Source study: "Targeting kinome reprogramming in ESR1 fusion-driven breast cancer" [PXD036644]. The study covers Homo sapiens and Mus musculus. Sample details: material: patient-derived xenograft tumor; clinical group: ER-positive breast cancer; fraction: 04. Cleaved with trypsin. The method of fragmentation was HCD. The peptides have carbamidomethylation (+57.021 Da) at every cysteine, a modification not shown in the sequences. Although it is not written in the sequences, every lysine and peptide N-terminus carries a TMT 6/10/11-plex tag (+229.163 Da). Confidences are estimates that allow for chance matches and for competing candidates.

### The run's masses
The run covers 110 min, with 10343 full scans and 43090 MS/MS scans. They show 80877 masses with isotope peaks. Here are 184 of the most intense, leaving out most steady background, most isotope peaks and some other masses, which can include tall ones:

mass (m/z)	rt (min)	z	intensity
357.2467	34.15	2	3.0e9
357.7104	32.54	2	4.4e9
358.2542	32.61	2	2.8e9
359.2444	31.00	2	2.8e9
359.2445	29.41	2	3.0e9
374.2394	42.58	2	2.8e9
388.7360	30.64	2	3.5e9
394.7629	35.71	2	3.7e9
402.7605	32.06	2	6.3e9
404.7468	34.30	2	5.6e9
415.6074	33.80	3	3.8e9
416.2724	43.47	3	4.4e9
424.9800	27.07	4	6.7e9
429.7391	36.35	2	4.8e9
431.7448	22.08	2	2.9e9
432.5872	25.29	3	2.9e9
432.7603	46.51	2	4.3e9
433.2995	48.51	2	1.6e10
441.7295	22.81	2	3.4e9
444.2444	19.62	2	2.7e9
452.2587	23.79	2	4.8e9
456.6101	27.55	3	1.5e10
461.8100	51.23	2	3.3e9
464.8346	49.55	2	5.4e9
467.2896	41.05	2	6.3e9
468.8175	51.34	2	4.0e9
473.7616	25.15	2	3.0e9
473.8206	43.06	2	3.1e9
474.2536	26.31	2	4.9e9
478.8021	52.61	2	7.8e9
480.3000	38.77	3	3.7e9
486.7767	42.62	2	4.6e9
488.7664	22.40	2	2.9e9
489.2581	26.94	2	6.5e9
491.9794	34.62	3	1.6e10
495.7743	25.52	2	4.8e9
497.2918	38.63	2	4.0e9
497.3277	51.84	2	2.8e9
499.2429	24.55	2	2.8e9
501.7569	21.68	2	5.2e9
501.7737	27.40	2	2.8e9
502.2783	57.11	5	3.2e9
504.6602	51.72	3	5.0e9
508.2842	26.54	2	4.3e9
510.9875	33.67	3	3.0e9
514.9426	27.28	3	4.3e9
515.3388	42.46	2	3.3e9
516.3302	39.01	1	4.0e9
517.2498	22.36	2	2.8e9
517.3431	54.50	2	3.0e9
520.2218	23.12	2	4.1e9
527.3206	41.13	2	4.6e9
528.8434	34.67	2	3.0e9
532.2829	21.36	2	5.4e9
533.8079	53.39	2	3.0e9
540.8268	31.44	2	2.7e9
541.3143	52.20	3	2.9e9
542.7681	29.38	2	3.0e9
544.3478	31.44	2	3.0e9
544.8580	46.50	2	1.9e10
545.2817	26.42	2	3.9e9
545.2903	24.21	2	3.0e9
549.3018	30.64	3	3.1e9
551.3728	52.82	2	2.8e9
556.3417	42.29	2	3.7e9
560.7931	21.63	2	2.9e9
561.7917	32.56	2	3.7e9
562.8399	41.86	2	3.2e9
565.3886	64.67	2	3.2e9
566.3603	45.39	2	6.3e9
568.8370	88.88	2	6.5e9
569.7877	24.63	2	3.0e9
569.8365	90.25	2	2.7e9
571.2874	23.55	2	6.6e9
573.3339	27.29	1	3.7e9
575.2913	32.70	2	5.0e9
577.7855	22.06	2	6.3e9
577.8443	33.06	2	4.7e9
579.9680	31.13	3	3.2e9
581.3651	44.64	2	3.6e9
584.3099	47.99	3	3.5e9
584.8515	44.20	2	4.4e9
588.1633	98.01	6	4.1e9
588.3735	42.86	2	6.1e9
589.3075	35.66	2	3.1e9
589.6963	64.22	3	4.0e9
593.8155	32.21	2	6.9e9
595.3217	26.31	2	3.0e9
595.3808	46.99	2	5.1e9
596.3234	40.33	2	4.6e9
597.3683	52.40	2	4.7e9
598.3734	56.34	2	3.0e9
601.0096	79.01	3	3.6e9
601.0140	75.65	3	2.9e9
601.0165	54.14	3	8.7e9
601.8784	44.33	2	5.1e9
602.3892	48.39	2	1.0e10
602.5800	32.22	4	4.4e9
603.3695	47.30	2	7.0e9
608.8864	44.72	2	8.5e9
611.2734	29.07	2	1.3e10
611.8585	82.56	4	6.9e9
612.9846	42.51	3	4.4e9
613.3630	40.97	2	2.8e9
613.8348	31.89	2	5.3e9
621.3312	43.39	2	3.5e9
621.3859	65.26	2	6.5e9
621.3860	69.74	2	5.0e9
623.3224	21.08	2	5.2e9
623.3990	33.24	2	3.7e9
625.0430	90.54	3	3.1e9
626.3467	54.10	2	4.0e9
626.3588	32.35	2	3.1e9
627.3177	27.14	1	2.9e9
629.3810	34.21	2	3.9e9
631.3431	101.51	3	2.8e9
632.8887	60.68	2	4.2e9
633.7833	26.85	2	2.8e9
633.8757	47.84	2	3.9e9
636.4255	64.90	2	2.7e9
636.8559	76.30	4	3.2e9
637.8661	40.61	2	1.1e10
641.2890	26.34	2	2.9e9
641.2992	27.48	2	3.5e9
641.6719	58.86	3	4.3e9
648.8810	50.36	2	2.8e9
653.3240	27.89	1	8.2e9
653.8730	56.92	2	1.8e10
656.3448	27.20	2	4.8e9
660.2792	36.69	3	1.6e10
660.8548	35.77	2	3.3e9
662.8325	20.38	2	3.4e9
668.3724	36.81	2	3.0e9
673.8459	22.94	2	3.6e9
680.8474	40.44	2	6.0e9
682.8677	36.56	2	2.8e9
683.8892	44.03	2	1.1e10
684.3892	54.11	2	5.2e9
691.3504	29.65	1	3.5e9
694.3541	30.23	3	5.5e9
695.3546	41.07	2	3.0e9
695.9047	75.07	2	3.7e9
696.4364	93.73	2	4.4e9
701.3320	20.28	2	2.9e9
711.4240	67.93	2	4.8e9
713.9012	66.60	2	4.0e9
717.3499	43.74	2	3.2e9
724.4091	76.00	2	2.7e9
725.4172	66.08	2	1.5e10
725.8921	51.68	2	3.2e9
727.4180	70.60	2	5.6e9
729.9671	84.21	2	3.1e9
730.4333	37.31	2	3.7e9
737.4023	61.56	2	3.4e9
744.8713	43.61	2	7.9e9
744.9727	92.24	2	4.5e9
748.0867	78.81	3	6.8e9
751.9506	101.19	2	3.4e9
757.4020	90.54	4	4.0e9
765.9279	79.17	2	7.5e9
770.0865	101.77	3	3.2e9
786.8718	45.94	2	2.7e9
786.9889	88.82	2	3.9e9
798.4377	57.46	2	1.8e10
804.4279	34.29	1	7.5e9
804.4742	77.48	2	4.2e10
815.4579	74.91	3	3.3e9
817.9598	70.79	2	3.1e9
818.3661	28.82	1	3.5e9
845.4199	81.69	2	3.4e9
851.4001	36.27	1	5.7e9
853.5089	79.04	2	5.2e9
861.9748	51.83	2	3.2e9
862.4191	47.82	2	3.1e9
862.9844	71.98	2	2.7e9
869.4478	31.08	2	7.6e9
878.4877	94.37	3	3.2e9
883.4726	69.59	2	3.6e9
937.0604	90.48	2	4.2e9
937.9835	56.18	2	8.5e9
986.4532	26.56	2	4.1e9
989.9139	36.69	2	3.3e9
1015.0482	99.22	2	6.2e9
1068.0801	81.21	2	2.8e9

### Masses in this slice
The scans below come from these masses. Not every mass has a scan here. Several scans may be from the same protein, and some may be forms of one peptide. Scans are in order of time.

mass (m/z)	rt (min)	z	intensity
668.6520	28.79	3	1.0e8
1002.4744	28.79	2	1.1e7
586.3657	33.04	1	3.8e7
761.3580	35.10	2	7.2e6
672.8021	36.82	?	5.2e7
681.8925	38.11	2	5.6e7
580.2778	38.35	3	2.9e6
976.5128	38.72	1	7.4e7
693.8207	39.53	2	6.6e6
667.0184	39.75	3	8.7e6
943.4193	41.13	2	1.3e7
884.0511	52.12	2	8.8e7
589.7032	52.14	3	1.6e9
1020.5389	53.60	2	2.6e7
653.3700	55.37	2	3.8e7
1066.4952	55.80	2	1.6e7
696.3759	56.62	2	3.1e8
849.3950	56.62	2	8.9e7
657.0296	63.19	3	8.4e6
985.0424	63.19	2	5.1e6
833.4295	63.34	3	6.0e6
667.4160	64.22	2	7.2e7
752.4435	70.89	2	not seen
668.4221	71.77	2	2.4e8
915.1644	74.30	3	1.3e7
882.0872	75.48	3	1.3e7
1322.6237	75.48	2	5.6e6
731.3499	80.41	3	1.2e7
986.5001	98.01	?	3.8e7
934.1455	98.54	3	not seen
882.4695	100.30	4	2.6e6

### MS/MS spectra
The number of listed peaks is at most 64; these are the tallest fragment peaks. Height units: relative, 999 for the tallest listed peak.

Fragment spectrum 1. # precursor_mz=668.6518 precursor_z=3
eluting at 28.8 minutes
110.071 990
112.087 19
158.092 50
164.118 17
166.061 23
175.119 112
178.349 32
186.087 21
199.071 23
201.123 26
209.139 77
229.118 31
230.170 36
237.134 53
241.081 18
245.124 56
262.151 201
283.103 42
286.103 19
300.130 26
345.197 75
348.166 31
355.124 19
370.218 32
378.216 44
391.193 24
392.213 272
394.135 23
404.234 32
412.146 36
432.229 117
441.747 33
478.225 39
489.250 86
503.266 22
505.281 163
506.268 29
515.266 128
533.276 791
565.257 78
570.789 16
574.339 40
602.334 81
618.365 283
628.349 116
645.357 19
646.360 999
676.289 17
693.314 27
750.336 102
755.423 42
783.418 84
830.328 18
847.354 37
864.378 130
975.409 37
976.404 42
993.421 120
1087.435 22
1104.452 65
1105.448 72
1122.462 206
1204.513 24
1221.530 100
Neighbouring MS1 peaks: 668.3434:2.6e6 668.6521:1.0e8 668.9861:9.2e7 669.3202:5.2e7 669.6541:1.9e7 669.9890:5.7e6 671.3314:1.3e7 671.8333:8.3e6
Interpreted peaks: 175.119 is y1, 262.151 is y2, 391.193 is y3, 478.225 is y4, 565.257 is y5, 693.314 is y6, 750.336 is y7, 864.378 is y8, 993.421 is y9, 1122.462 is y10, 1221.530 is y11, 345.197 is b1, 432.229 is b2, 533.276 is b3, 646.360 is b4, 783.418 is b5, 392.213 is b5^2, 441.747 is b6^2, 506.268 is b7^2, 570.789 is b8^2, 158.092 is y1-17, 245.124 is y2-17, 676.289 is y6-17, 847.354 is y8-17, 975.409 is y9-18, 976.404 is y9-17, 1104.452 is y10-18, 1204.513 is y11-17, 515.266 is b3-18, 628.349 is b4-18, 404.234 is a2, 505.281 is a3, 618.365 is a4, 755.423 is a5, 186.087 is internal-GQ, 201.123 is internal-VE-28, 209.139 is internal-HV-28, 229.118 is internal-VE, 237.134 is internal-HV, 300.130 is internal-NGQ, 110.071 is imm. H, 112.087 is imm. R-17, 230.170 is cleaved tag, 1105.448 is y10-18 isotope
First choice: DSTIHVEENGQSSESR (confidence 99%)

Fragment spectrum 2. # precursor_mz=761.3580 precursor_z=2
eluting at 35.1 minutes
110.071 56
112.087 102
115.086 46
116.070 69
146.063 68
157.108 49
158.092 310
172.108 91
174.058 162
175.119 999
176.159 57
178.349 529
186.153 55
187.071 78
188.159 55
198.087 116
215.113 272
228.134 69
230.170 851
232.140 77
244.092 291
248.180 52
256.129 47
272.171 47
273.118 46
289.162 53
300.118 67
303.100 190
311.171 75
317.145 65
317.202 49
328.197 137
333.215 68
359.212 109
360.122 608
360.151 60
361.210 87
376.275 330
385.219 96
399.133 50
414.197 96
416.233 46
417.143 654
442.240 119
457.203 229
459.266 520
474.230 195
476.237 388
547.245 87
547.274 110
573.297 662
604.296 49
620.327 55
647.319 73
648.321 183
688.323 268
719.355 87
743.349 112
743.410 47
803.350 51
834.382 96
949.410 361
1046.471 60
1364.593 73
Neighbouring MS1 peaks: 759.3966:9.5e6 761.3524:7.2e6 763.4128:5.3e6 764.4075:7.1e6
Interpreted peaks: 175.119 is y1, 474.230 is y4, 573.297 is y5, 688.323 is y6, 803.350 is y7, 1046.471 is y10, 361.210 is b1, 476.237 is b2, 547.274 is b3, 648.321 is b4, 719.355 is b5, 834.382 is b6, 949.410 is b7, 157.108 is y1-18, 158.092 is y1-17, 273.118 is y2-17, 360.151 is y3-17, 457.203 is y4-17, 333.215 is a1, 620.327 is a4, 300.118 is internal-PSD, 112.087 is imm. R-17, 230.170 is cleaved tag
First choice: MDATAN[+0.9840]DVPSDR (confidence 99%)

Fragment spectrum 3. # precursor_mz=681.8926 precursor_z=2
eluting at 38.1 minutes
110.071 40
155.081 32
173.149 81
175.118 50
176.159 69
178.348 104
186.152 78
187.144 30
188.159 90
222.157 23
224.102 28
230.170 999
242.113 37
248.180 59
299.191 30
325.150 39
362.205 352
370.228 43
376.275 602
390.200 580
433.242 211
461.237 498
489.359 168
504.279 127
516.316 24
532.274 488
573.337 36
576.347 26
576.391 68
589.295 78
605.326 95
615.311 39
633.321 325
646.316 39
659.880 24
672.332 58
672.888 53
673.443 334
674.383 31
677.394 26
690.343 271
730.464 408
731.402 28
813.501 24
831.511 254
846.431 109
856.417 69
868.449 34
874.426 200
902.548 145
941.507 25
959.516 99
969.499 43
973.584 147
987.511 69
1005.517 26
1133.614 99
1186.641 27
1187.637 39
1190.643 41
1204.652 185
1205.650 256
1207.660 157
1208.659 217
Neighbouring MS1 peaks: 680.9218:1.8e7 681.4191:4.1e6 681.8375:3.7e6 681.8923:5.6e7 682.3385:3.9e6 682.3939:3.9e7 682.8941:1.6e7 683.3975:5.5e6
Interpreted peaks: 376.275 is y1, 489.359 is y2, 576.391 is y3, 673.443 is y4, 730.464 is y5, 831.511 is y6, 902.548 is y7, 973.584 is y8, 390.200 is b1, 461.237 is b2, 532.274 is b3, 633.321 is b4, 690.343 is b5, 874.426 is b7, 987.511 is b8, 813.501 is y6-18, 615.311 is b4-18, 672.332 is b5-18, 856.417 is b7-18, 969.499 is b8-18, 362.205 is a1, 433.242 is a2, 504.279 is a3, 605.326 is a4, 846.431 is a7, 959.516 is a8, 672.888 is precursor-18^2, 155.081 is internal-GP, 224.102 is internal-GPS-18, 242.113 is internal-GPS, 230.170 is cleaved tag
First choice: CAATGPSIK (confidence 99%)

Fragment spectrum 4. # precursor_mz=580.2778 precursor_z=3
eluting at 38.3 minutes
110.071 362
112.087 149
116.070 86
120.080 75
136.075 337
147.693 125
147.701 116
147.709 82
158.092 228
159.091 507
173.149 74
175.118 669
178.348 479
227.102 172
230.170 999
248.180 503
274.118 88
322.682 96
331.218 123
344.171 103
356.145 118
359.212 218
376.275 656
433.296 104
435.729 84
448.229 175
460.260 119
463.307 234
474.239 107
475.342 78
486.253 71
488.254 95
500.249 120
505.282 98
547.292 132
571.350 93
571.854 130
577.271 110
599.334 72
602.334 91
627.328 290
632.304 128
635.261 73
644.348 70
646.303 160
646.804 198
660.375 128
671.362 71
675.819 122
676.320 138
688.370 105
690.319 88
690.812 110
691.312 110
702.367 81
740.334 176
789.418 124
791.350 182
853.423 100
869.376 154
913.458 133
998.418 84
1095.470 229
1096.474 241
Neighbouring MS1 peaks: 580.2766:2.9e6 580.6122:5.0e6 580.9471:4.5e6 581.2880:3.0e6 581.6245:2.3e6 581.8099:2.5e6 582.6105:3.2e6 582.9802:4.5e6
Interpreted peaks: 175.118 is y1, 448.229 is y3, 577.271 is y4, 740.334 is y5, 869.376 is y6, 998.418 is y7, 1095.470 is y8, 690.812 is y10^2, 359.212 is b1, 488.254 is b2, 322.682 is b3^2, 435.729 is b5^2, 500.249 is b6^2, 646.303 is b8^2, 158.092 is y1-17, 344.171 is y2-17, 627.328 is b3-17, 853.423 is b5-17, 331.218 is a1, 460.260 is a2, 356.145 is internal-PEE, 112.087 is imm. R-17, 136.075 is imm. Y, 159.091 is imm. W, 230.170 is cleaved tag, 646.804 is b8^2 isotope, 691.312 is y10^2 isotope, 1096.474 is y8 isotope
First choice: EERPEEYESWR (confidence 99%)

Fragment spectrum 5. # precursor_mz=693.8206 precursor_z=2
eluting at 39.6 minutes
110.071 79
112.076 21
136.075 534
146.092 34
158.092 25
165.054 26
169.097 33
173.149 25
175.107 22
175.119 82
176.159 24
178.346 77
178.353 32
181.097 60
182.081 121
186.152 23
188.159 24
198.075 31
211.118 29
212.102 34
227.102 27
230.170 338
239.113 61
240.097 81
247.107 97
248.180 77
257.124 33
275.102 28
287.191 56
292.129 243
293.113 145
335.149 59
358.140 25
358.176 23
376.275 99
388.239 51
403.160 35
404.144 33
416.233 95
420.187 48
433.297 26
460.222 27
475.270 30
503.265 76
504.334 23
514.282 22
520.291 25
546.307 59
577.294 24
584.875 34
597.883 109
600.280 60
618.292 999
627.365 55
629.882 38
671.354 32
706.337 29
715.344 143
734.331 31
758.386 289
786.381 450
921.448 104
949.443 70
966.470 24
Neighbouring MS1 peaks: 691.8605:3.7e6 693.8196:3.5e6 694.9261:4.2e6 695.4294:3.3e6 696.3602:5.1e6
Interpreted peaks: 182.081 is y1, 287.191 is b1, 416.233 is b2, 503.265 is b3, 618.292 is b4, 715.344 is b5, 786.381 is b6, 949.443 is b7, 292.129 is y2-18, 293.113 is y2-17, 420.187 is y3-18, 600.280 is b4-18, 388.239 is a2, 475.270 is a3, 758.386 is a6, 921.448 is a7, 169.097 is internal-PA, 257.124 is internal-QQ, 136.075 is imm. Y, 230.170 is cleaved tag
First choice: GESDPAYQQY (confidence 99%)

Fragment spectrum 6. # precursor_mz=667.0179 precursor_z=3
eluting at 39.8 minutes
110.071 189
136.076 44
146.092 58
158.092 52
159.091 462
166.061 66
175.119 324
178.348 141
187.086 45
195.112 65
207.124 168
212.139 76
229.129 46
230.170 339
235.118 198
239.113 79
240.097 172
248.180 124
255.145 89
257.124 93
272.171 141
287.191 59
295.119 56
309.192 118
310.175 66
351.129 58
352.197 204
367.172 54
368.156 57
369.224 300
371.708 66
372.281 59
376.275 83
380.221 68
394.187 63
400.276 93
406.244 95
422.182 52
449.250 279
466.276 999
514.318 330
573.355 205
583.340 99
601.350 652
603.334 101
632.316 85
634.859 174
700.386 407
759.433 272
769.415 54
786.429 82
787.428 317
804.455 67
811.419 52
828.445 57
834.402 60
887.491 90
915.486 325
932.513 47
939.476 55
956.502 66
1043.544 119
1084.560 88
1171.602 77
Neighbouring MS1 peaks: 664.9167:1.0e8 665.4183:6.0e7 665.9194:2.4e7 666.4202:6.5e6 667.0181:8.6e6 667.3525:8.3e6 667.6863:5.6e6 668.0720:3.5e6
Interpreted peaks: 175.119 is y1, 272.171 is y2, 369.224 is y3, 466.276 is y4, 603.334 is y5, 700.386 is y6, 828.445 is y7, 956.502 is y8, 1084.560 is y9, 287.191 is b1, 400.276 is b2, 514.318 is b3, 601.350 is b4, 787.428 is b5, 915.486 is b6, 1043.544 is b7, 1171.602 is b8, 158.092 is y1-17, 255.145 is y2-17, 352.197 is y3-17, 449.250 is y4-17, 811.419 is y7-17, 939.476 is y8-17, 583.340 is b4-18, 769.415 is b5-18, 372.281 is a2, 573.355 is a4, 759.433 is a5, 887.491 is a6, 195.112 is internal-PP, 207.124 is internal-PH-28, 229.129 is internal-QQ-28, 235.118 is internal-PH, 257.124 is internal-QQ, 110.071 is imm. H, 159.091 is imm. W, 230.170 is cleaved tag
First choice: GLNSWQQQQPHPPPR (confidence 99%)

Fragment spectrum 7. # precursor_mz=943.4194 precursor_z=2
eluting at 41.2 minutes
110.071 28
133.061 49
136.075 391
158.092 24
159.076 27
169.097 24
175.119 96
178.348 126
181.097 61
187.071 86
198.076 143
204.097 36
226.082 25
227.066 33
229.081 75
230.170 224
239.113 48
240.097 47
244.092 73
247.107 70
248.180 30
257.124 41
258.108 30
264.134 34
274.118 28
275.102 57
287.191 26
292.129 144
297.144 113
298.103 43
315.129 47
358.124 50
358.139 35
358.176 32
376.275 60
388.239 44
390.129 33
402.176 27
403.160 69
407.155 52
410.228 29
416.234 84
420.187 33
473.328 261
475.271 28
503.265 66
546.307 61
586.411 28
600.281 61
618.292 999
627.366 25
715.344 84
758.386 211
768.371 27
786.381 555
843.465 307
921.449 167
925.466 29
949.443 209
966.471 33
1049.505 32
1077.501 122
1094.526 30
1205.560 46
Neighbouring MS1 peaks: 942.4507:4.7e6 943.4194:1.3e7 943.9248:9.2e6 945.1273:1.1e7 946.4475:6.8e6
Compared with scan 5, this peptide measures about 499.20 Da heavier. The peaks in common include that scan's b1, b2, b3, b4, b5, b6 and b7.
Interpreted peaks: 133.061 is y1, 204.097 is y2, 287.191 is b1, 416.234 is b2, 503.265 is b3, 618.292 is b4, 715.344 is b5, 786.381 is b6, 949.443 is b7, 1077.501 is b8, 1205.560 is b9, 187.071 is y2-17, 257.124 is y3-18, 258.108 is y3-17, 600.281 is b4-18, 768.371 is b6-18, 388.239 is a2, 475.271 is a3, 758.386 is a6, 921.449 is a7, 1049.505 is a8, 169.097 is internal-PA, 244.092 is internal-QD, 264.134 is internal-YQ-28, 292.129 is internal-YQ, 315.129 is internal-QDA, 407.155 is internal-YQD, 420.187 is internal-YQQ, 136.075 is imm. Y, 230.170 is cleaved tag
First choice: GESDPAYQQYQDAAN (confidence 99%)

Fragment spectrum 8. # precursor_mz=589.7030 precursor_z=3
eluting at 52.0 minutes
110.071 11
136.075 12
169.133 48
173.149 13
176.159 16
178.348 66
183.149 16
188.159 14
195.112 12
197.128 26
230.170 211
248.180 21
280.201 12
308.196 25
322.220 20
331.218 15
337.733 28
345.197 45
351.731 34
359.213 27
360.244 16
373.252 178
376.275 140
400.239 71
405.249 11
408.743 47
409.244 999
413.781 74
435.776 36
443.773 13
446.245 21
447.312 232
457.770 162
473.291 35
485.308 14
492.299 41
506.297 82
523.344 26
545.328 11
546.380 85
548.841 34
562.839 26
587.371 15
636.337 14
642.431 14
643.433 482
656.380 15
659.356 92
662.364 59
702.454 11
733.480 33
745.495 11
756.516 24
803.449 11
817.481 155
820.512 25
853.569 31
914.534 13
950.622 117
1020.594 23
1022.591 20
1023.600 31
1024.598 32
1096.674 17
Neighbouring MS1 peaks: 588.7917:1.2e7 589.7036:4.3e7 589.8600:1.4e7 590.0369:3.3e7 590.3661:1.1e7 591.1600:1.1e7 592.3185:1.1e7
Interpreted peaks: 376.275 is y1, 447.312 is y2, 546.380 is y3, 643.433 is y4, 322.220 is y4^2, 756.516 is y5, 853.569 is y6, 950.622 is y7, 345.197 is b1, 702.454 is b2, 351.731 is b2^2, 817.481 is b3, 409.244 is b3^2, 914.534 is b4, 457.770 is b4^2, 506.297 is b5^2, 562.839 is b6^2, 400.239 is b3-18^2, 169.133 is internal-PV-28, 195.112 is internal-PP, 197.128 is internal-PV, 308.196 is internal-PPI, 405.249 is internal-PPIP, 473.291 is internal-KD, 230.170 is cleaved tag
First choice: DKDPPIPVAK (confidence 99%)

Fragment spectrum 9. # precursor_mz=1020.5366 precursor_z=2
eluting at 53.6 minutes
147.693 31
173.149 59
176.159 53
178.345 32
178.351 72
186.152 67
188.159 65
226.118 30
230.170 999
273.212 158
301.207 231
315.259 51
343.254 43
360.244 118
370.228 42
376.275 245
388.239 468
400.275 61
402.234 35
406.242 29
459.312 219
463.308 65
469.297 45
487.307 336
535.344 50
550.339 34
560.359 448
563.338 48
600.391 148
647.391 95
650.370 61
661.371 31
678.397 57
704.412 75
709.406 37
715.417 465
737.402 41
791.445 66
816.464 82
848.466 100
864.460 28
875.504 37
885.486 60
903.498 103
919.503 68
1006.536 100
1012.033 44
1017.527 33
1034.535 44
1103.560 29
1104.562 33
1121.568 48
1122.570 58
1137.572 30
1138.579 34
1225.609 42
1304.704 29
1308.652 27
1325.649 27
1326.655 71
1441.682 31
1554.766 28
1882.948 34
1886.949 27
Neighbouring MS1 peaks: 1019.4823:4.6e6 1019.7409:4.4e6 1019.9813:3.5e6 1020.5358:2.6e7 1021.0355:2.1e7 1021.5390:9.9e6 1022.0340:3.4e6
Interpreted peaks: 376.275 is y1, 463.308 is y2, 560.359 is y3, 647.391 is y4, 704.412 is y5, 791.445 is y6, 848.466 is y7, 919.503 is y8, 1006.536 is y9, 1137.572 is y10, 1325.649 is y12, 301.207 is b1, 388.239 is b2, 487.307 is b3, 600.391 is b4, 715.417 is b5, 816.464 is b6, 903.498 is b7, 1034.535 is b8, 1121.568 is b9, 370.228 is b2-18, 469.297 is b3-18, 885.486 is b7-18, 1103.560 is b9-18, 273.212 is a1, 360.244 is a2, 459.312 is a3, 875.504 is a7, 230.170 is cleaved tag, 1104.562 is b9-18 isotope, 1122.570 is b9 isotope, 1138.579 is y10 isotope
First choice: ASVLDTSMSAGSGSPSK (confidence 99%)
Probably co-isolated: IGYSSPQTLADQSSK/2 at m/z 1020.55, with 400.275 is b2, 550.339 is y3, 563.338 is b3, 650.370 is b4, 678.397 is y4, 737.402 is b5, 864.460 is y6

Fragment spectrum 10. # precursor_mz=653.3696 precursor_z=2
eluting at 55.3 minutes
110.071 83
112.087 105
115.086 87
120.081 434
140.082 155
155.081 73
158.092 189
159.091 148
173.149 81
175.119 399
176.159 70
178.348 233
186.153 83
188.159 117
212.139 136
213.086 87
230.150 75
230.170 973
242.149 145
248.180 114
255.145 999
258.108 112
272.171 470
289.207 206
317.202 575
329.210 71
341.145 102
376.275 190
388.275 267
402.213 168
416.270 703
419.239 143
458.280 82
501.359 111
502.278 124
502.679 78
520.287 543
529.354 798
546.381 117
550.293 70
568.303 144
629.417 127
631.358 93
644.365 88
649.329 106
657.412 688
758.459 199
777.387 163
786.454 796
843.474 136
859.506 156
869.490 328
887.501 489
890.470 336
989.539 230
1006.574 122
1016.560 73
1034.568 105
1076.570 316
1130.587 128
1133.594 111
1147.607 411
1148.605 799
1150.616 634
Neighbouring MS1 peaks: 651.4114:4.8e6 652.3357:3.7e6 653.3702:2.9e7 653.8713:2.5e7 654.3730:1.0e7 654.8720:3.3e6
Interpreted peaks: 175.119 is y1, 272.171 is y2, 419.239 is y3, 520.287 is y4, 649.329 is y5, 777.387 is y6, 890.470 is y7, 989.539 is y8, 317.202 is b1, 416.270 is b2, 529.354 is b3, 657.412 is b4, 786.454 is b5, 887.501 is b6, 1034.568 is b7, 158.092 is y1-17, 255.145 is y2-17, 402.213 is y3-17, 502.278 is y4-18, 869.490 is b6-18, 1016.560 is b7-18, 289.207 is a1, 388.275 is a2, 501.359 is a3, 629.417 is a4, 758.459 is a5, 859.506 is a6, 1006.574 is a7, 644.365 is precursor-18^2, 242.149 is internal-LQ, 258.108 is internal-QE, 112.087 is imm. R-17, 120.081 is imm. F, 230.170 is cleaved tag
First choice: SVLQETFPR (confidence 99%)

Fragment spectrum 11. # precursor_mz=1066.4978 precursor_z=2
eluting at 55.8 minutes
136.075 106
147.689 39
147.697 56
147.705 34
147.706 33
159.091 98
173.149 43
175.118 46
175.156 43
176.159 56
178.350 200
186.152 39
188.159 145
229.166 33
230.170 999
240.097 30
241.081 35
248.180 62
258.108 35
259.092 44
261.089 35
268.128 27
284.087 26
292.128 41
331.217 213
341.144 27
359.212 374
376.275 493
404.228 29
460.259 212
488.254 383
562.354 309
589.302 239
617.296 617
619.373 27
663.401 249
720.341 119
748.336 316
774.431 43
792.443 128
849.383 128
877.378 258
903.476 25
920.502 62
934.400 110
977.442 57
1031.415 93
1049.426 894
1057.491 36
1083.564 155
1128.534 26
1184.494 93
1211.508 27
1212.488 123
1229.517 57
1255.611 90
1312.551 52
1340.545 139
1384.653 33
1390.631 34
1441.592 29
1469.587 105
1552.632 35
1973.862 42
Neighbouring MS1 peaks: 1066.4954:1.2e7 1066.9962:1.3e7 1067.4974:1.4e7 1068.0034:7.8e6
Interpreted peaks: 376.275 is y1, 562.354 is y2, 663.401 is y3, 792.443 is y4, 920.502 is y5, 1083.564 is y6, 1255.611 is y8, 1384.653 is y9, 359.212 is b1, 488.254 is b2, 617.296 is b3, 748.336 is b4, 877.378 is b5, 934.400 is b6, 1049.426 is b7, 1212.488 is b8, 1340.545 is b9, 1469.587 is b10, 774.431 is y4-18, 903.476 is y5-17, 1031.415 is b7-18, 1552.632 is b11-18, 331.217 is a1, 460.259 is a2, 589.302 is a3, 720.341 is a4, 849.383 is a5, 1184.494 is a8, 1312.551 is a9, 1441.592 is a10, 1057.491 is precursor-18^2, 240.097 is internal-QE-18, 241.081 is internal-EE-18, 258.108 is internal-QE, 259.092 is internal-EE, 261.089 is internal-EM, 292.128 is internal-YQ, 136.075 is imm. Y, 159.091 is imm. W, 230.170 is cleaved tag
First choice: EEEMEGDYQETWK (confidence 99%)

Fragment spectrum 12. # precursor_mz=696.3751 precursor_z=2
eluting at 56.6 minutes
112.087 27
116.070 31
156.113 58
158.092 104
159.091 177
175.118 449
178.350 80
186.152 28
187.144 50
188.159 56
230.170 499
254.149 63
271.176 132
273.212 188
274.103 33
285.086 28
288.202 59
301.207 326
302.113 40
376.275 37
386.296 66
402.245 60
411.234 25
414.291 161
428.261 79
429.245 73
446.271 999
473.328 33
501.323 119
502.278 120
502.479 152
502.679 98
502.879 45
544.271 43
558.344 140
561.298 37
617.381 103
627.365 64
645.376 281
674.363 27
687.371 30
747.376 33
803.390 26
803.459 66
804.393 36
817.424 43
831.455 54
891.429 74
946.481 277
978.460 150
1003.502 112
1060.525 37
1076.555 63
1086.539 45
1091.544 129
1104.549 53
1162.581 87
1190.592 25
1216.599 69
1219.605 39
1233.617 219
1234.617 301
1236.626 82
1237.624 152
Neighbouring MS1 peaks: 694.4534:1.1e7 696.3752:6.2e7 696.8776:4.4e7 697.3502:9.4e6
Interpreted peaks: 175.118 is y1, 288.202 is y2, 446.271 is y4, 561.298 is y5, 747.376 is y6, 891.429 is y8, 978.460 is y9, 1091.544 is y10, 301.207 is b1, 414.291 is b2, 501.323 is b3, 558.344 is b4, 645.376 is b5, 831.455 is b6, 946.481 is b7, 1003.502 is b8, 1104.549 is b9, 158.092 is y1-17, 271.176 is y2-17, 428.261 is y4-18, 429.245 is y4-17, 544.271 is y5-17, 627.365 is b5-18, 1086.539 is b9-18, 273.212 is a1, 386.296 is a2, 473.328 is a3, 617.381 is a5, 803.459 is a6, 1076.555 is a9, 687.371 is precursor-18^2, 274.103 is internal-DGT, 302.113 is internal-WD, 112.087 is imm. R-17, 159.091 is imm. W, 230.170 is cleaved tag
First choice: ALSGSWDGTLR (confidence 99%)

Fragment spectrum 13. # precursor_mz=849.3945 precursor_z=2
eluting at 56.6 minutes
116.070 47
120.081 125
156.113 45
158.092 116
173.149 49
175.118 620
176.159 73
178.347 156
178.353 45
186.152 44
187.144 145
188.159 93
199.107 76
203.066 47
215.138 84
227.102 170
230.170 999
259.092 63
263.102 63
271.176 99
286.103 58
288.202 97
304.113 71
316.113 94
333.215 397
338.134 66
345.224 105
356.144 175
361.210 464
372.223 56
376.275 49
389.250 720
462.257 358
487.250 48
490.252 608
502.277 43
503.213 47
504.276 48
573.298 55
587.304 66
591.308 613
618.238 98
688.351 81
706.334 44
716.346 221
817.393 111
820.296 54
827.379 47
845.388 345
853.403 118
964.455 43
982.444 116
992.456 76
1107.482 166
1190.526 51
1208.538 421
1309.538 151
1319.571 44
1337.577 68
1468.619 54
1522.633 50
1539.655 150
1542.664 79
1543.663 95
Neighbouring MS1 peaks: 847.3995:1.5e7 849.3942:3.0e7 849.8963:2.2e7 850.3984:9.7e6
Interpreted peaks: 175.118 is y1, 288.202 is y2, 389.250 is y3, 504.276 is y4, 591.308 is y5, 706.334 is y6, 853.403 is y7, 982.444 is y8, 1208.538 is y10, 1337.577 is y11, 361.210 is b1, 490.252 is b2, 587.304 is b3, 716.346 is b4, 845.388 is b5, 992.456 is b6, 1107.482 is b7, 1309.538 is b9, 158.092 is y1-17, 271.176 is y2-17, 372.223 is y3-17, 487.250 is y4-17, 573.298 is y5-18, 1190.526 is y10-18, 1319.571 is y11-18, 827.379 is b5-18, 333.215 is a1, 462.257 is a2, 688.351 is a4, 817.393 is a5, 964.455 is a6, 187.144 is internal-TL-28, 199.107 is internal-EP-28, 203.066 is internal-DS, 215.138 is internal-TL, 227.102 is internal-EP, 259.092 is internal-EE, 263.102 is internal-FD, 286.103 is internal-SDT-18, 304.113 is internal-SDT, 338.134 is internal-EPE-18, 356.144 is internal-EPE, 503.213 is internal-PEEF, 618.238 is internal-PEEFD, 120.081 is imm. F, 230.170 is cleaved tag
First choice: MEPEEFDSDTLR (confidence 99%)

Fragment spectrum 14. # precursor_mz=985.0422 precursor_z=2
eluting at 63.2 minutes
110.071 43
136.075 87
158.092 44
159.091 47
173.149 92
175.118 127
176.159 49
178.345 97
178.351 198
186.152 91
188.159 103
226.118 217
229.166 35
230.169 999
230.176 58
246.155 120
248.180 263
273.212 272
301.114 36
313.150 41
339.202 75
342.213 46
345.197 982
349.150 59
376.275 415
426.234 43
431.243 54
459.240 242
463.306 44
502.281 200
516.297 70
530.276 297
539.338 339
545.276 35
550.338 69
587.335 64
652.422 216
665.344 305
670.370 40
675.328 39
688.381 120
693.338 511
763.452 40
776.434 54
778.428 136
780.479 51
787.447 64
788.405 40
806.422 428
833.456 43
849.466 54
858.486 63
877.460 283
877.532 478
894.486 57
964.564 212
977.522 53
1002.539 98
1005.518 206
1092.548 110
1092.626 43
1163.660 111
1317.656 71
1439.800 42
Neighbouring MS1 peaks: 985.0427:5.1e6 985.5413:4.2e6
Interpreted peaks: 376.275 is y1, 539.338 is y2, 652.422 is y3, 780.479 is y4, 877.532 is y5, 964.564 is y6, 1092.626 is y7, 1163.660 is y8, 1439.800 is y10, 345.197 is b1, 459.240 is b2, 530.276 is b3, 693.338 is b4, 806.422 is b5, 877.460 is b6, 1005.518 is b7, 1092.548 is b8, 1317.656 is b10, 763.452 is y4-17, 675.328 is b4-18, 788.405 is b5-18, 431.243 is a2, 502.281 is a3, 665.344 is a4, 778.428 is a5, 849.466 is a6, 977.522 is a7, 226.118 is internal-PQ, 313.150 is internal-QSP, 339.202 is internal-PQL, 349.150 is internal-NAY, 426.234 is internal-SPQL, 136.075 is imm. Y, 230.169 is cleaved tag
First choice: N[+0.9840]NAYLAQSPQLYK (confidence 98%)

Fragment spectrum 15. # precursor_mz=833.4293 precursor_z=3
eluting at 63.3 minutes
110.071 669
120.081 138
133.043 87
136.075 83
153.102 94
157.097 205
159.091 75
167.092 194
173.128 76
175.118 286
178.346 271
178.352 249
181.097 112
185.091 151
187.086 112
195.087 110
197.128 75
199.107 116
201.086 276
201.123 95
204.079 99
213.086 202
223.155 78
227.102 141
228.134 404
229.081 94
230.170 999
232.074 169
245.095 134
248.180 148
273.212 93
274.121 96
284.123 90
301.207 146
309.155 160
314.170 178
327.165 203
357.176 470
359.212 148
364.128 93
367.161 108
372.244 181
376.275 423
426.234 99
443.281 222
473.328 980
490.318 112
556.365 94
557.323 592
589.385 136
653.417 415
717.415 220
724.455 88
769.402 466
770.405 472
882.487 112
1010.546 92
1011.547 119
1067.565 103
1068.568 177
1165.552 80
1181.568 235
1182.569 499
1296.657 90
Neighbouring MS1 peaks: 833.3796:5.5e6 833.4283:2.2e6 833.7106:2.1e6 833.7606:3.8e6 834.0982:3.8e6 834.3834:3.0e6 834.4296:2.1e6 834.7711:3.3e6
Interpreted peaks: 175.118 is y1, 1181.568 is y10, 301.207 is b1, 372.244 is b2, 443.281 is b3, 557.323 is b4, 769.402 is b6, 882.487 is b7, 1010.546 is b8, 1067.565 is b9, 273.212 is a1, 357.176 is internal-DLQ, 110.071 is imm. H, 120.081 is imm. F, 230.170 is cleaved tag
First choice: AAANPDLQGHLPSFQQSAFNR (confidence 99%)

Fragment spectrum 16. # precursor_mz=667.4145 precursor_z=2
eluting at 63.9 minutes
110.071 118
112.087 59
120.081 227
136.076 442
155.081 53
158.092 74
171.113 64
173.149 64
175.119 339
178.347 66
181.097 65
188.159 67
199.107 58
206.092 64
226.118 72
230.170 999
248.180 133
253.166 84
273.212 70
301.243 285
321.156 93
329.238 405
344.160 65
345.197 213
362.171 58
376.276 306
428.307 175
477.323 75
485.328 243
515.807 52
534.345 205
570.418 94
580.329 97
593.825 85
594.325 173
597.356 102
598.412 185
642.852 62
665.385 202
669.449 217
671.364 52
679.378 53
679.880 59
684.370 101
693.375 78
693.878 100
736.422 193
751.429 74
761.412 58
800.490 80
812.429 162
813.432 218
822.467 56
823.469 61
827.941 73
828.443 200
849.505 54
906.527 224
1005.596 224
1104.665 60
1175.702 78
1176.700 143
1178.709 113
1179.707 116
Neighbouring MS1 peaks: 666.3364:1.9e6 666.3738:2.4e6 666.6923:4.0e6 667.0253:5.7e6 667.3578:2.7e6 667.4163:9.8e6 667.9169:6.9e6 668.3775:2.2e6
Interpreted peaks: 376.276 is y1, 477.323 is y2, 534.345 is y3, 665.385 is y4, 736.422 is y5, 849.505 is y6, 906.527 is y7, 1005.596 is y8, 329.238 is b1, 428.307 is b2, 485.328 is b3, 598.412 is b4, 669.449 is b5, 800.490 is b6, 301.243 is a1, 570.418 is a4, 230.170 is cleaved tag
First choice: VVGLAMGTK (confidence 99%)

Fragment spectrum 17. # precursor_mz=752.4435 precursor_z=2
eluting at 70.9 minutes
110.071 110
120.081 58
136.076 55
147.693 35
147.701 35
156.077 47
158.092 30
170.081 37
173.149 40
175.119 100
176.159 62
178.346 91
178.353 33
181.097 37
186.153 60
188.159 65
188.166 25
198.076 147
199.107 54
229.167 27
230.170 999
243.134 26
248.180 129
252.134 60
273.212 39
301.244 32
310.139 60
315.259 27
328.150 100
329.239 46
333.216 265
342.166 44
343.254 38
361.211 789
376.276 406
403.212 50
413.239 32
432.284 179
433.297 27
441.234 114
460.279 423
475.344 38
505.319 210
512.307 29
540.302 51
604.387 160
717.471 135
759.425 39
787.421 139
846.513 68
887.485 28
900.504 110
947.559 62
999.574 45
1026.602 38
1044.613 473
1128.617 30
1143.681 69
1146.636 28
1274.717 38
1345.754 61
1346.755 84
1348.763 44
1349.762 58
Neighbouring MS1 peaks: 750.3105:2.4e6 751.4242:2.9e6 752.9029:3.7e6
Interpreted peaks: 376.276 is y1, 505.319 is y2, 604.387 is y3, 717.471 is y4, 846.513 is y5, 947.559 is y6, 1044.613 is y7, 1143.681 is y8, 361.211 is b1, 460.279 is b2, 787.421 is b5, 900.504 is b6, 999.574 is b7, 1128.617 is b8, 1026.602 is y7-18, 333.216 is a1, 432.284 is a2, 759.425 is a5, 181.097 is internal-PT-18, 199.107 is internal-PT, 243.134 is internal-EL, 310.139 is internal-PTE-18, 328.150 is internal-PTE, 441.234 is internal-PTEL, 540.302 is internal-PTELV, 230.170 is cleaved tag
First choice: MVPTELVEK (confidence 99%)

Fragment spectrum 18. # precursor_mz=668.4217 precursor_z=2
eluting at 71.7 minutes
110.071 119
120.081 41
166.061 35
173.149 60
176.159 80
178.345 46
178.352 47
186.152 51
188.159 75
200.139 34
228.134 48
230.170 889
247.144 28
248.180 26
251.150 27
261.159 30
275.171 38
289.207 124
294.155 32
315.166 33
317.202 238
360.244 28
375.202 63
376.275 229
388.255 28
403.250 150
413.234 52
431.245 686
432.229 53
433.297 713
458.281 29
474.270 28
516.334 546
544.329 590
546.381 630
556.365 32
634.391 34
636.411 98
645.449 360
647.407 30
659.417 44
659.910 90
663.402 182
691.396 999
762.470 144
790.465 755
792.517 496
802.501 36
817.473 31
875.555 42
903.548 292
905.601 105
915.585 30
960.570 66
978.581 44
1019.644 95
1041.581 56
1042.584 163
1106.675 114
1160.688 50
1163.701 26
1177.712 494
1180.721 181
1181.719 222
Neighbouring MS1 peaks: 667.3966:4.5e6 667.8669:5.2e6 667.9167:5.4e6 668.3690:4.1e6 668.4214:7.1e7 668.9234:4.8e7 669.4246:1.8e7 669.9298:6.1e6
Interpreted peaks: 376.275 is y1, 433.297 is y2, 546.381 is y3, 645.449 is y4, 792.517 is y5, 905.601 is y6, 1019.644 is y7, 317.202 is b1, 431.245 is b2, 544.329 is b3, 691.396 is b4, 790.465 is b5, 903.548 is b6, 960.570 is b7, 413.234 is b2-18, 289.207 is a1, 403.250 is a2, 516.334 is a3, 663.402 is a4, 762.470 is a5, 875.555 is a6, 659.417 is precursor-18^2, 659.910 is precursor-17^2, 200.139 is internal-NI-28, 228.134 is internal-NI, 247.144 is internal-FV, 261.159 is internal-IF, 375.202 is internal-NIF, 474.270 is internal-NIFV, 120.081 is imm. F, 230.170 is cleaved tag
First choice: SNIFVIGK (confidence 99%)

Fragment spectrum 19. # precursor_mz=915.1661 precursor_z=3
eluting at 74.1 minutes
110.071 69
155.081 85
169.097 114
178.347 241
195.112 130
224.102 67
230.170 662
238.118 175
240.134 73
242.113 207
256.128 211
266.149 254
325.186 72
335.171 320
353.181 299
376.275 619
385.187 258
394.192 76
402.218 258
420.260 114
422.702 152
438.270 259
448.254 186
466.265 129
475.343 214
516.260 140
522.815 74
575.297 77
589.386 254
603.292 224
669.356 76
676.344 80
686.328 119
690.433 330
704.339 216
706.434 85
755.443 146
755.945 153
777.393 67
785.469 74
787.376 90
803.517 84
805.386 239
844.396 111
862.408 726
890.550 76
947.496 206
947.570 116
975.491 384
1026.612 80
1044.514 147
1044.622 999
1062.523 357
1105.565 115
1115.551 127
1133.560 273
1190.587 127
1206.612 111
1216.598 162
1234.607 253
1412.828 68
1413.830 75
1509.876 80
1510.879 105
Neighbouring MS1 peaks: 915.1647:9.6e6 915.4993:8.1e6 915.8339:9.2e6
Interpreted peaks: 376.275 is y1, 475.343 is y2, 589.386 is y3, 690.433 is y4, 803.517 is y5, 890.550 is y6, 947.570 is y7, 1044.622 is y8, 522.815 is y8^2, 1412.828 is y12, 1509.876 is y13, 755.443 is y13^2, 402.218 is b2, 516.260 is b4, 603.292 is b5, 704.339 is b6, 805.386 is b7, 862.408 is b8, 975.491 is b9, 1062.523 is b10, 1133.560 is b11, 1234.607 is b12, 1026.612 is y8-18, 686.328 is b6-18, 787.376 is b7-18, 844.396 is b8-18, 1044.514 is b10-18, 1115.551 is b11-18, 1216.598 is b12-18, 575.297 is a5, 676.344 is a6, 777.393 is a7, 947.496 is a9, 1105.565 is a11, 1206.612 is a12, 155.081 is internal-PG, 169.097 is internal-PA, 195.112 is internal-PP, 224.102 is internal-PGS-18, 238.118 is internal-PAS-18, 242.113 is internal-PGS, 256.128 is internal-PAS, 266.149 is internal-PPA, 353.181 is internal-PPAS, 466.265 is internal-PPASL, 230.170 is cleaved tag, 755.945 is y13^2 isotope, 1413.830 is y12 isotope, 1510.879 is y13 isotope
First choice: GDGGSTTGLSATPPASLPGSLTNVK (confidence 99%)

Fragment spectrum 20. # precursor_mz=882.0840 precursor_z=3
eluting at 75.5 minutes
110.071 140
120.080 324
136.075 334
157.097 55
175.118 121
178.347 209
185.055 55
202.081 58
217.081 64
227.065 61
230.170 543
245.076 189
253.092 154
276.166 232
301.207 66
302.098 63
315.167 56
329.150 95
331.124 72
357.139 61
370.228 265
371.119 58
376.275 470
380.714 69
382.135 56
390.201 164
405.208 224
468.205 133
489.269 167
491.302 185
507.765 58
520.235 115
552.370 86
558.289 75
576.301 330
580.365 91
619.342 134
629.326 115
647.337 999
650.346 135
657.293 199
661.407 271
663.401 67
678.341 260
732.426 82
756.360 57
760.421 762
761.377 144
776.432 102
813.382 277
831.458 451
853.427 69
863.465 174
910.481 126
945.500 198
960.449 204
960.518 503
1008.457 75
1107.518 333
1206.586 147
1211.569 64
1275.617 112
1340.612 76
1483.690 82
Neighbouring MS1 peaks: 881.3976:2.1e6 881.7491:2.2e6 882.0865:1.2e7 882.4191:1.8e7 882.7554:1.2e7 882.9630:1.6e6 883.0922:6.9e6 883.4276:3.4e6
Interpreted peaks: 175.118 is y1, 276.166 is y2, 405.208 is y3, 520.235 is y4, 657.293 is y5, 329.150 is y5^2, 756.360 is y6, 813.382 is y7, 960.449 is y8, 1107.518 is y9, 1206.586 is y10, 1483.690 is y13, 390.201 is b1, 489.269 is b2, 576.301 is b3, 647.337 is b4, 760.421 is b5, 831.458 is b6, 945.500 is b7, 1275.617 is b11, 558.289 is b3-18, 629.326 is b4-18, 619.342 is a4, 732.426 is a5, 157.097 is internal-GV, 202.081 is internal-NS, 217.081 is internal-SE, 227.065 is internal-DE-18, 245.076 is internal-DE, 253.092 is internal-HD, 331.124 is internal-NSE, 382.135 is internal-HDE, 110.071 is imm. H, 120.080 is imm. F, 136.075 is imm. Y, 230.170 is cleaved tag
First choice: CVSALANSEGGYVFFGVHDETR (confidence 90%)

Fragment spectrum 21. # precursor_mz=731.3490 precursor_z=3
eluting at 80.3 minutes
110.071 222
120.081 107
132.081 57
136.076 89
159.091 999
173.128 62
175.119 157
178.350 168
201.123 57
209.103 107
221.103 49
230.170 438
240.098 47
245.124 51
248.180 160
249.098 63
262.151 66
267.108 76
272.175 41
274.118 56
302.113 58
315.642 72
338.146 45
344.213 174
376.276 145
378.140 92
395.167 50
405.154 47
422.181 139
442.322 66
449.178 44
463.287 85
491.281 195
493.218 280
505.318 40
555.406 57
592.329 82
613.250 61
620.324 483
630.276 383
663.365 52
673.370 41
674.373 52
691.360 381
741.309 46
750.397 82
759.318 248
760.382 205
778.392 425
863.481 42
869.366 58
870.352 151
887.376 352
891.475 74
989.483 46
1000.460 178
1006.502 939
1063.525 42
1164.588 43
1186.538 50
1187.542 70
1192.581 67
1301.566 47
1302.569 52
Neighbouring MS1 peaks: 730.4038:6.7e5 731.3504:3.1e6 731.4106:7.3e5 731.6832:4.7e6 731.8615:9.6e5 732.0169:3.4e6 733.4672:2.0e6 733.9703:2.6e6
Interpreted peaks: 175.119 is y1, 262.151 is y2, 422.181 is y3, 493.218 is y4, 630.276 is y5, 315.642 is y5^2, 759.318 is y6, 887.376 is y7, 1000.460 is y8, 1186.538 is y9, 1301.566 is y10, 344.213 is b1, 491.281 is b2, 620.324 is b3, 691.360 is b4, 778.392 is b5, 891.475 is b6, 1006.502 is b7, 1192.581 is b8, 245.124 is y2-17, 405.154 is y3-17, 613.250 is y5-17, 741.309 is y6-18, 869.366 is y7-18, 870.352 is y7-17, 760.382 is b5-18, 989.483 is b7-17, 463.287 is a2, 592.329 is a3, 663.365 is a4, 750.397 is a5, 863.481 is a6, 1164.588 is a8, 173.128 is internal-SL-28, 201.123 is internal-SL, 209.103 is internal-HA, 249.098 is internal-EH-18, 267.108 is internal-EH, 274.118 is internal-DW-28, 302.113 is internal-DW, 338.146 is internal-EHA, 395.167 is internal-QEH, 110.071 is imm. H, 120.081 is imm. F, 159.091 is imm. W, 230.170 is cleaved tag, 1187.542 is y9 isotope, 1302.569 is y10 isotope
First choice: NFEASLDWLQEHACSR (confidence 99%)

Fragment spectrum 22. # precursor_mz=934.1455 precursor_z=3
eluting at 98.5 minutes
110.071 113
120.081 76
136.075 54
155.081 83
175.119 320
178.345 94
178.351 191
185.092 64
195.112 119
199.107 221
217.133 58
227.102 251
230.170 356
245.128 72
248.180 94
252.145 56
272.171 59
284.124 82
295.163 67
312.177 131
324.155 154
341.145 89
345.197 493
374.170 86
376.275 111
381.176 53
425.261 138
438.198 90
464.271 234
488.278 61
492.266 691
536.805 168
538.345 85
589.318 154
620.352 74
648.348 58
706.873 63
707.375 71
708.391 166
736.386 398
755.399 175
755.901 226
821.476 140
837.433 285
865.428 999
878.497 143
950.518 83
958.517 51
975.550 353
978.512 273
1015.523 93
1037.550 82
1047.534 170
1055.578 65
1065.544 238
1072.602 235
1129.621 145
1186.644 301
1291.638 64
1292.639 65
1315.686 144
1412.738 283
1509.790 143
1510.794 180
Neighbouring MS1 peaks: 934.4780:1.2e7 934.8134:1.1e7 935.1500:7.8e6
Interpreted peaks: 175.119 is y1, 312.177 is y2, 425.261 is y3, 538.345 is y4, 821.476 is y6, 878.497 is y7, 975.550 is y8, 488.278 is y8^2, 1072.602 is y9, 536.805 is y9^2, 1129.621 is y10, 1186.644 is y11, 1315.686 is y12, 1412.738 is y13, 706.873 is y13^2, 1509.790 is y14, 755.399 is y14^2, 345.197 is b1, 492.266 is b2, 589.318 is b3, 736.386 is b4, 865.428 is b5, 978.512 is b6, 1065.544 is b7, 1291.638 is b9, 958.517 is y8-17, 1055.578 is y9-17, 1047.534 is b7-18, 464.271 is a2, 708.391 is a4, 837.433 is a5, 950.518 is a6, 1037.550 is a7, 155.081 is internal-GP, 185.092 is internal-SP, 195.112 is internal-PP, 199.107 is internal-PE-28, 217.133 is internal-FP-28, 227.102 is internal-PE, 245.128 is internal-FP, 284.124 is internal-PEG, 324.155 is internal-PEP, 341.145 is internal-PEGG, 374.170 is internal-PFE, 381.176 is internal-PPEG, 438.198 is internal-PPEGG, 648.348 is internal-PPGPWI, 110.071 is imm. H, 120.081 is imm. F, 230.170 is cleaved tag, 707.375 is y13^2 isotope, 755.901 is y14^2 isotope, 1292.639 is b9 isotope, 1510.794 is y14 isotope
First choice: DFPFELSPEPPEGGPPGPWILHR (confidence 99%)

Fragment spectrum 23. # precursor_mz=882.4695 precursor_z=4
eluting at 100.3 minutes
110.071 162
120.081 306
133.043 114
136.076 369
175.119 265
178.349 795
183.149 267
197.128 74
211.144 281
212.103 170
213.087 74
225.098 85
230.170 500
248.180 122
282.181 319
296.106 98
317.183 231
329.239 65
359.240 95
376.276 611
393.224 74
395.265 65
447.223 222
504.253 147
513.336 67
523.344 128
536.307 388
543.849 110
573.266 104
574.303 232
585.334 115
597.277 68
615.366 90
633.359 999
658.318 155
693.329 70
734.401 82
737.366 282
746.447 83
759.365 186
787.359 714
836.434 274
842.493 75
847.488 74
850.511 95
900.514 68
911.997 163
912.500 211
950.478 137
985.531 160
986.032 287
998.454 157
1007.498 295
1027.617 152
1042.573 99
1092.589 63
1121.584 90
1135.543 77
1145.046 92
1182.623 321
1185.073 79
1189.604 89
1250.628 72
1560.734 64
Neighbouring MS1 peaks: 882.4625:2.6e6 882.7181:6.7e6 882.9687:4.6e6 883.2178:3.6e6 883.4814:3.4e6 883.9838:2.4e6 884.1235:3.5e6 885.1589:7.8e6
Interpreted peaks: 376.276 is y1, 536.307 is y2, 633.359 is y3, 317.183 is y3^2, 746.447 is y4, 1027.617 is y7, 447.223 is b2, 658.318 is b4, 787.359 is b5, 998.454 is b7, 1560.734 is b13, 1250.628 is b21^2, 1135.543 is b19-18^2, 1185.073 is b20-18^2, 759.365 is a5, 282.181 is internal-PLA, 395.265 is internal-IPLA, 110.071 is imm. H, 120.081 is imm. F, 133.043 is imm. C(cam), 136.076 is imm. Y, 230.170 is cleaved tag
First choice: GCPNEPNFGSLSALVYQHSVIPLALPCK (confidence 90%)

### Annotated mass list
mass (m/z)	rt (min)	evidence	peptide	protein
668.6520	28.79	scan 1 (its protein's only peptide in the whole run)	DSTIHVEENGQSSESR	GP2 (rests on one peptide)
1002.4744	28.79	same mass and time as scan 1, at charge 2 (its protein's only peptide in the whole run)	DSTIHVEENGQSSESR	GP2 (rests on one peptide)
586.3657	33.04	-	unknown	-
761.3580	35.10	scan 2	MDATAN[+0.9840]DVPSDR	PDIA4
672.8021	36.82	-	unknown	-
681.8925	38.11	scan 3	CAATGPSIK	RACK1
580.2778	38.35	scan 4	EERPEEYESWR	ELOA
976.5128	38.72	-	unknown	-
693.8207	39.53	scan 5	GESDPAYQQY	PDIA4
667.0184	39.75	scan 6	GLNSWQQQQPHPPPR	Tns1
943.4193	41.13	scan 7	GESDPAYQQYQDAAN	PDIA4
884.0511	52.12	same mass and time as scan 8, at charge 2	DKDPPIPVAK	PDIA4
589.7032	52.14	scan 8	DKDPPIPVAK	PDIA4
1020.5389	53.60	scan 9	ASVLDTSMSAGSGSPSK	LIMCH1
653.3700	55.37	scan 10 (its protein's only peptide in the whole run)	SVLQETFPR	C1orf226 (rests on one peptide)
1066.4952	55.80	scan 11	EEEMEGDYQETWK	ELOA
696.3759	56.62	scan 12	ALSGSWDGTLR	RACK1
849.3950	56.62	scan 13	MEPEEFDSDTLR	PDIA4
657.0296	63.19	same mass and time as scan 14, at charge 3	N[+0.9840]NAYLAQSPQLYK	DARS1
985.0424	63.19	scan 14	N[+0.9840]NAYLAQSPQLYK	DARS1
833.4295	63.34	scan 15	AAANPDLQGHLPSFQQSAFNR	KDM5A
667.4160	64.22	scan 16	VVGLAMGTK	KDM5A
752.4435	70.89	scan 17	MVPTELVEK	KDM5A (or a close relative)
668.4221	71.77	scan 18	SNIFVIGK	RPS4X
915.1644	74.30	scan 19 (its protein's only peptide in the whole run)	GDGGSTTGLSATPPASLPGSLTNVK	BRAF (rests on one peptide)
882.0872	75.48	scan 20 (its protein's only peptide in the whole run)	CVSALANSEGGYVFFGVHDETR	Slfn5 (rests on one peptide)
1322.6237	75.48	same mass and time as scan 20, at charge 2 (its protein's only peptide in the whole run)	CVSALANSEGGYVFFGVHDETR	Slfn5 (rests on one peptide)
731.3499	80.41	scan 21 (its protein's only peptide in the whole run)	NFEASLDWLQEHACSR	Lars1 (rests on one peptide)
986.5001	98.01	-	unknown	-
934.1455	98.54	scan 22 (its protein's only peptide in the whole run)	DFPFELSPEPPEGGPPGPWILHR	Scyl1 (rests on one peptide)
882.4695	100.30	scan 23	GCPNEPNFGSLSALVYQHSVIPLALPCK	Tns1

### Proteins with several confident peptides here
- Scans 2, 5, 7, 8 and 13: 5 peptides of Protein disulfide-isomerase A4 (PDIA4, P13667, Homo sapiens). These scans cover residues 110-119, 314-328, 488-499 and 583-594 of its 645 residues.
- Scans 3 and 12: 2 peptides of Small ribosomal subunit protein RACK1 (RACK1, P63244, Homo sapiens). These scans cover residues 78-88 and 249-257 of its 317 residues.
- Scans 4 and 11: 2 peptides of Elongin-A (ELOA, Q14241, Homo sapiens). These scans cover residues 105-117 and 617-627 of its 772 residues.
- Scans 6 and 23: 2 peptides of Tensin-1 (Tns1, E9Q0S6, Mus musculus). These scans cover residues 817-831 and 1693-1720 of its 1888 residues.
- Scans 15, 16 and 17: 3 peptides of Lysine-specific demethylase 5A (KDM5A, P29375, Homo sapiens). These scans cover residues 248-256, 384-392 and 1303-1323 of its 1690 residues. 1 of the peptides could also come from a close relative.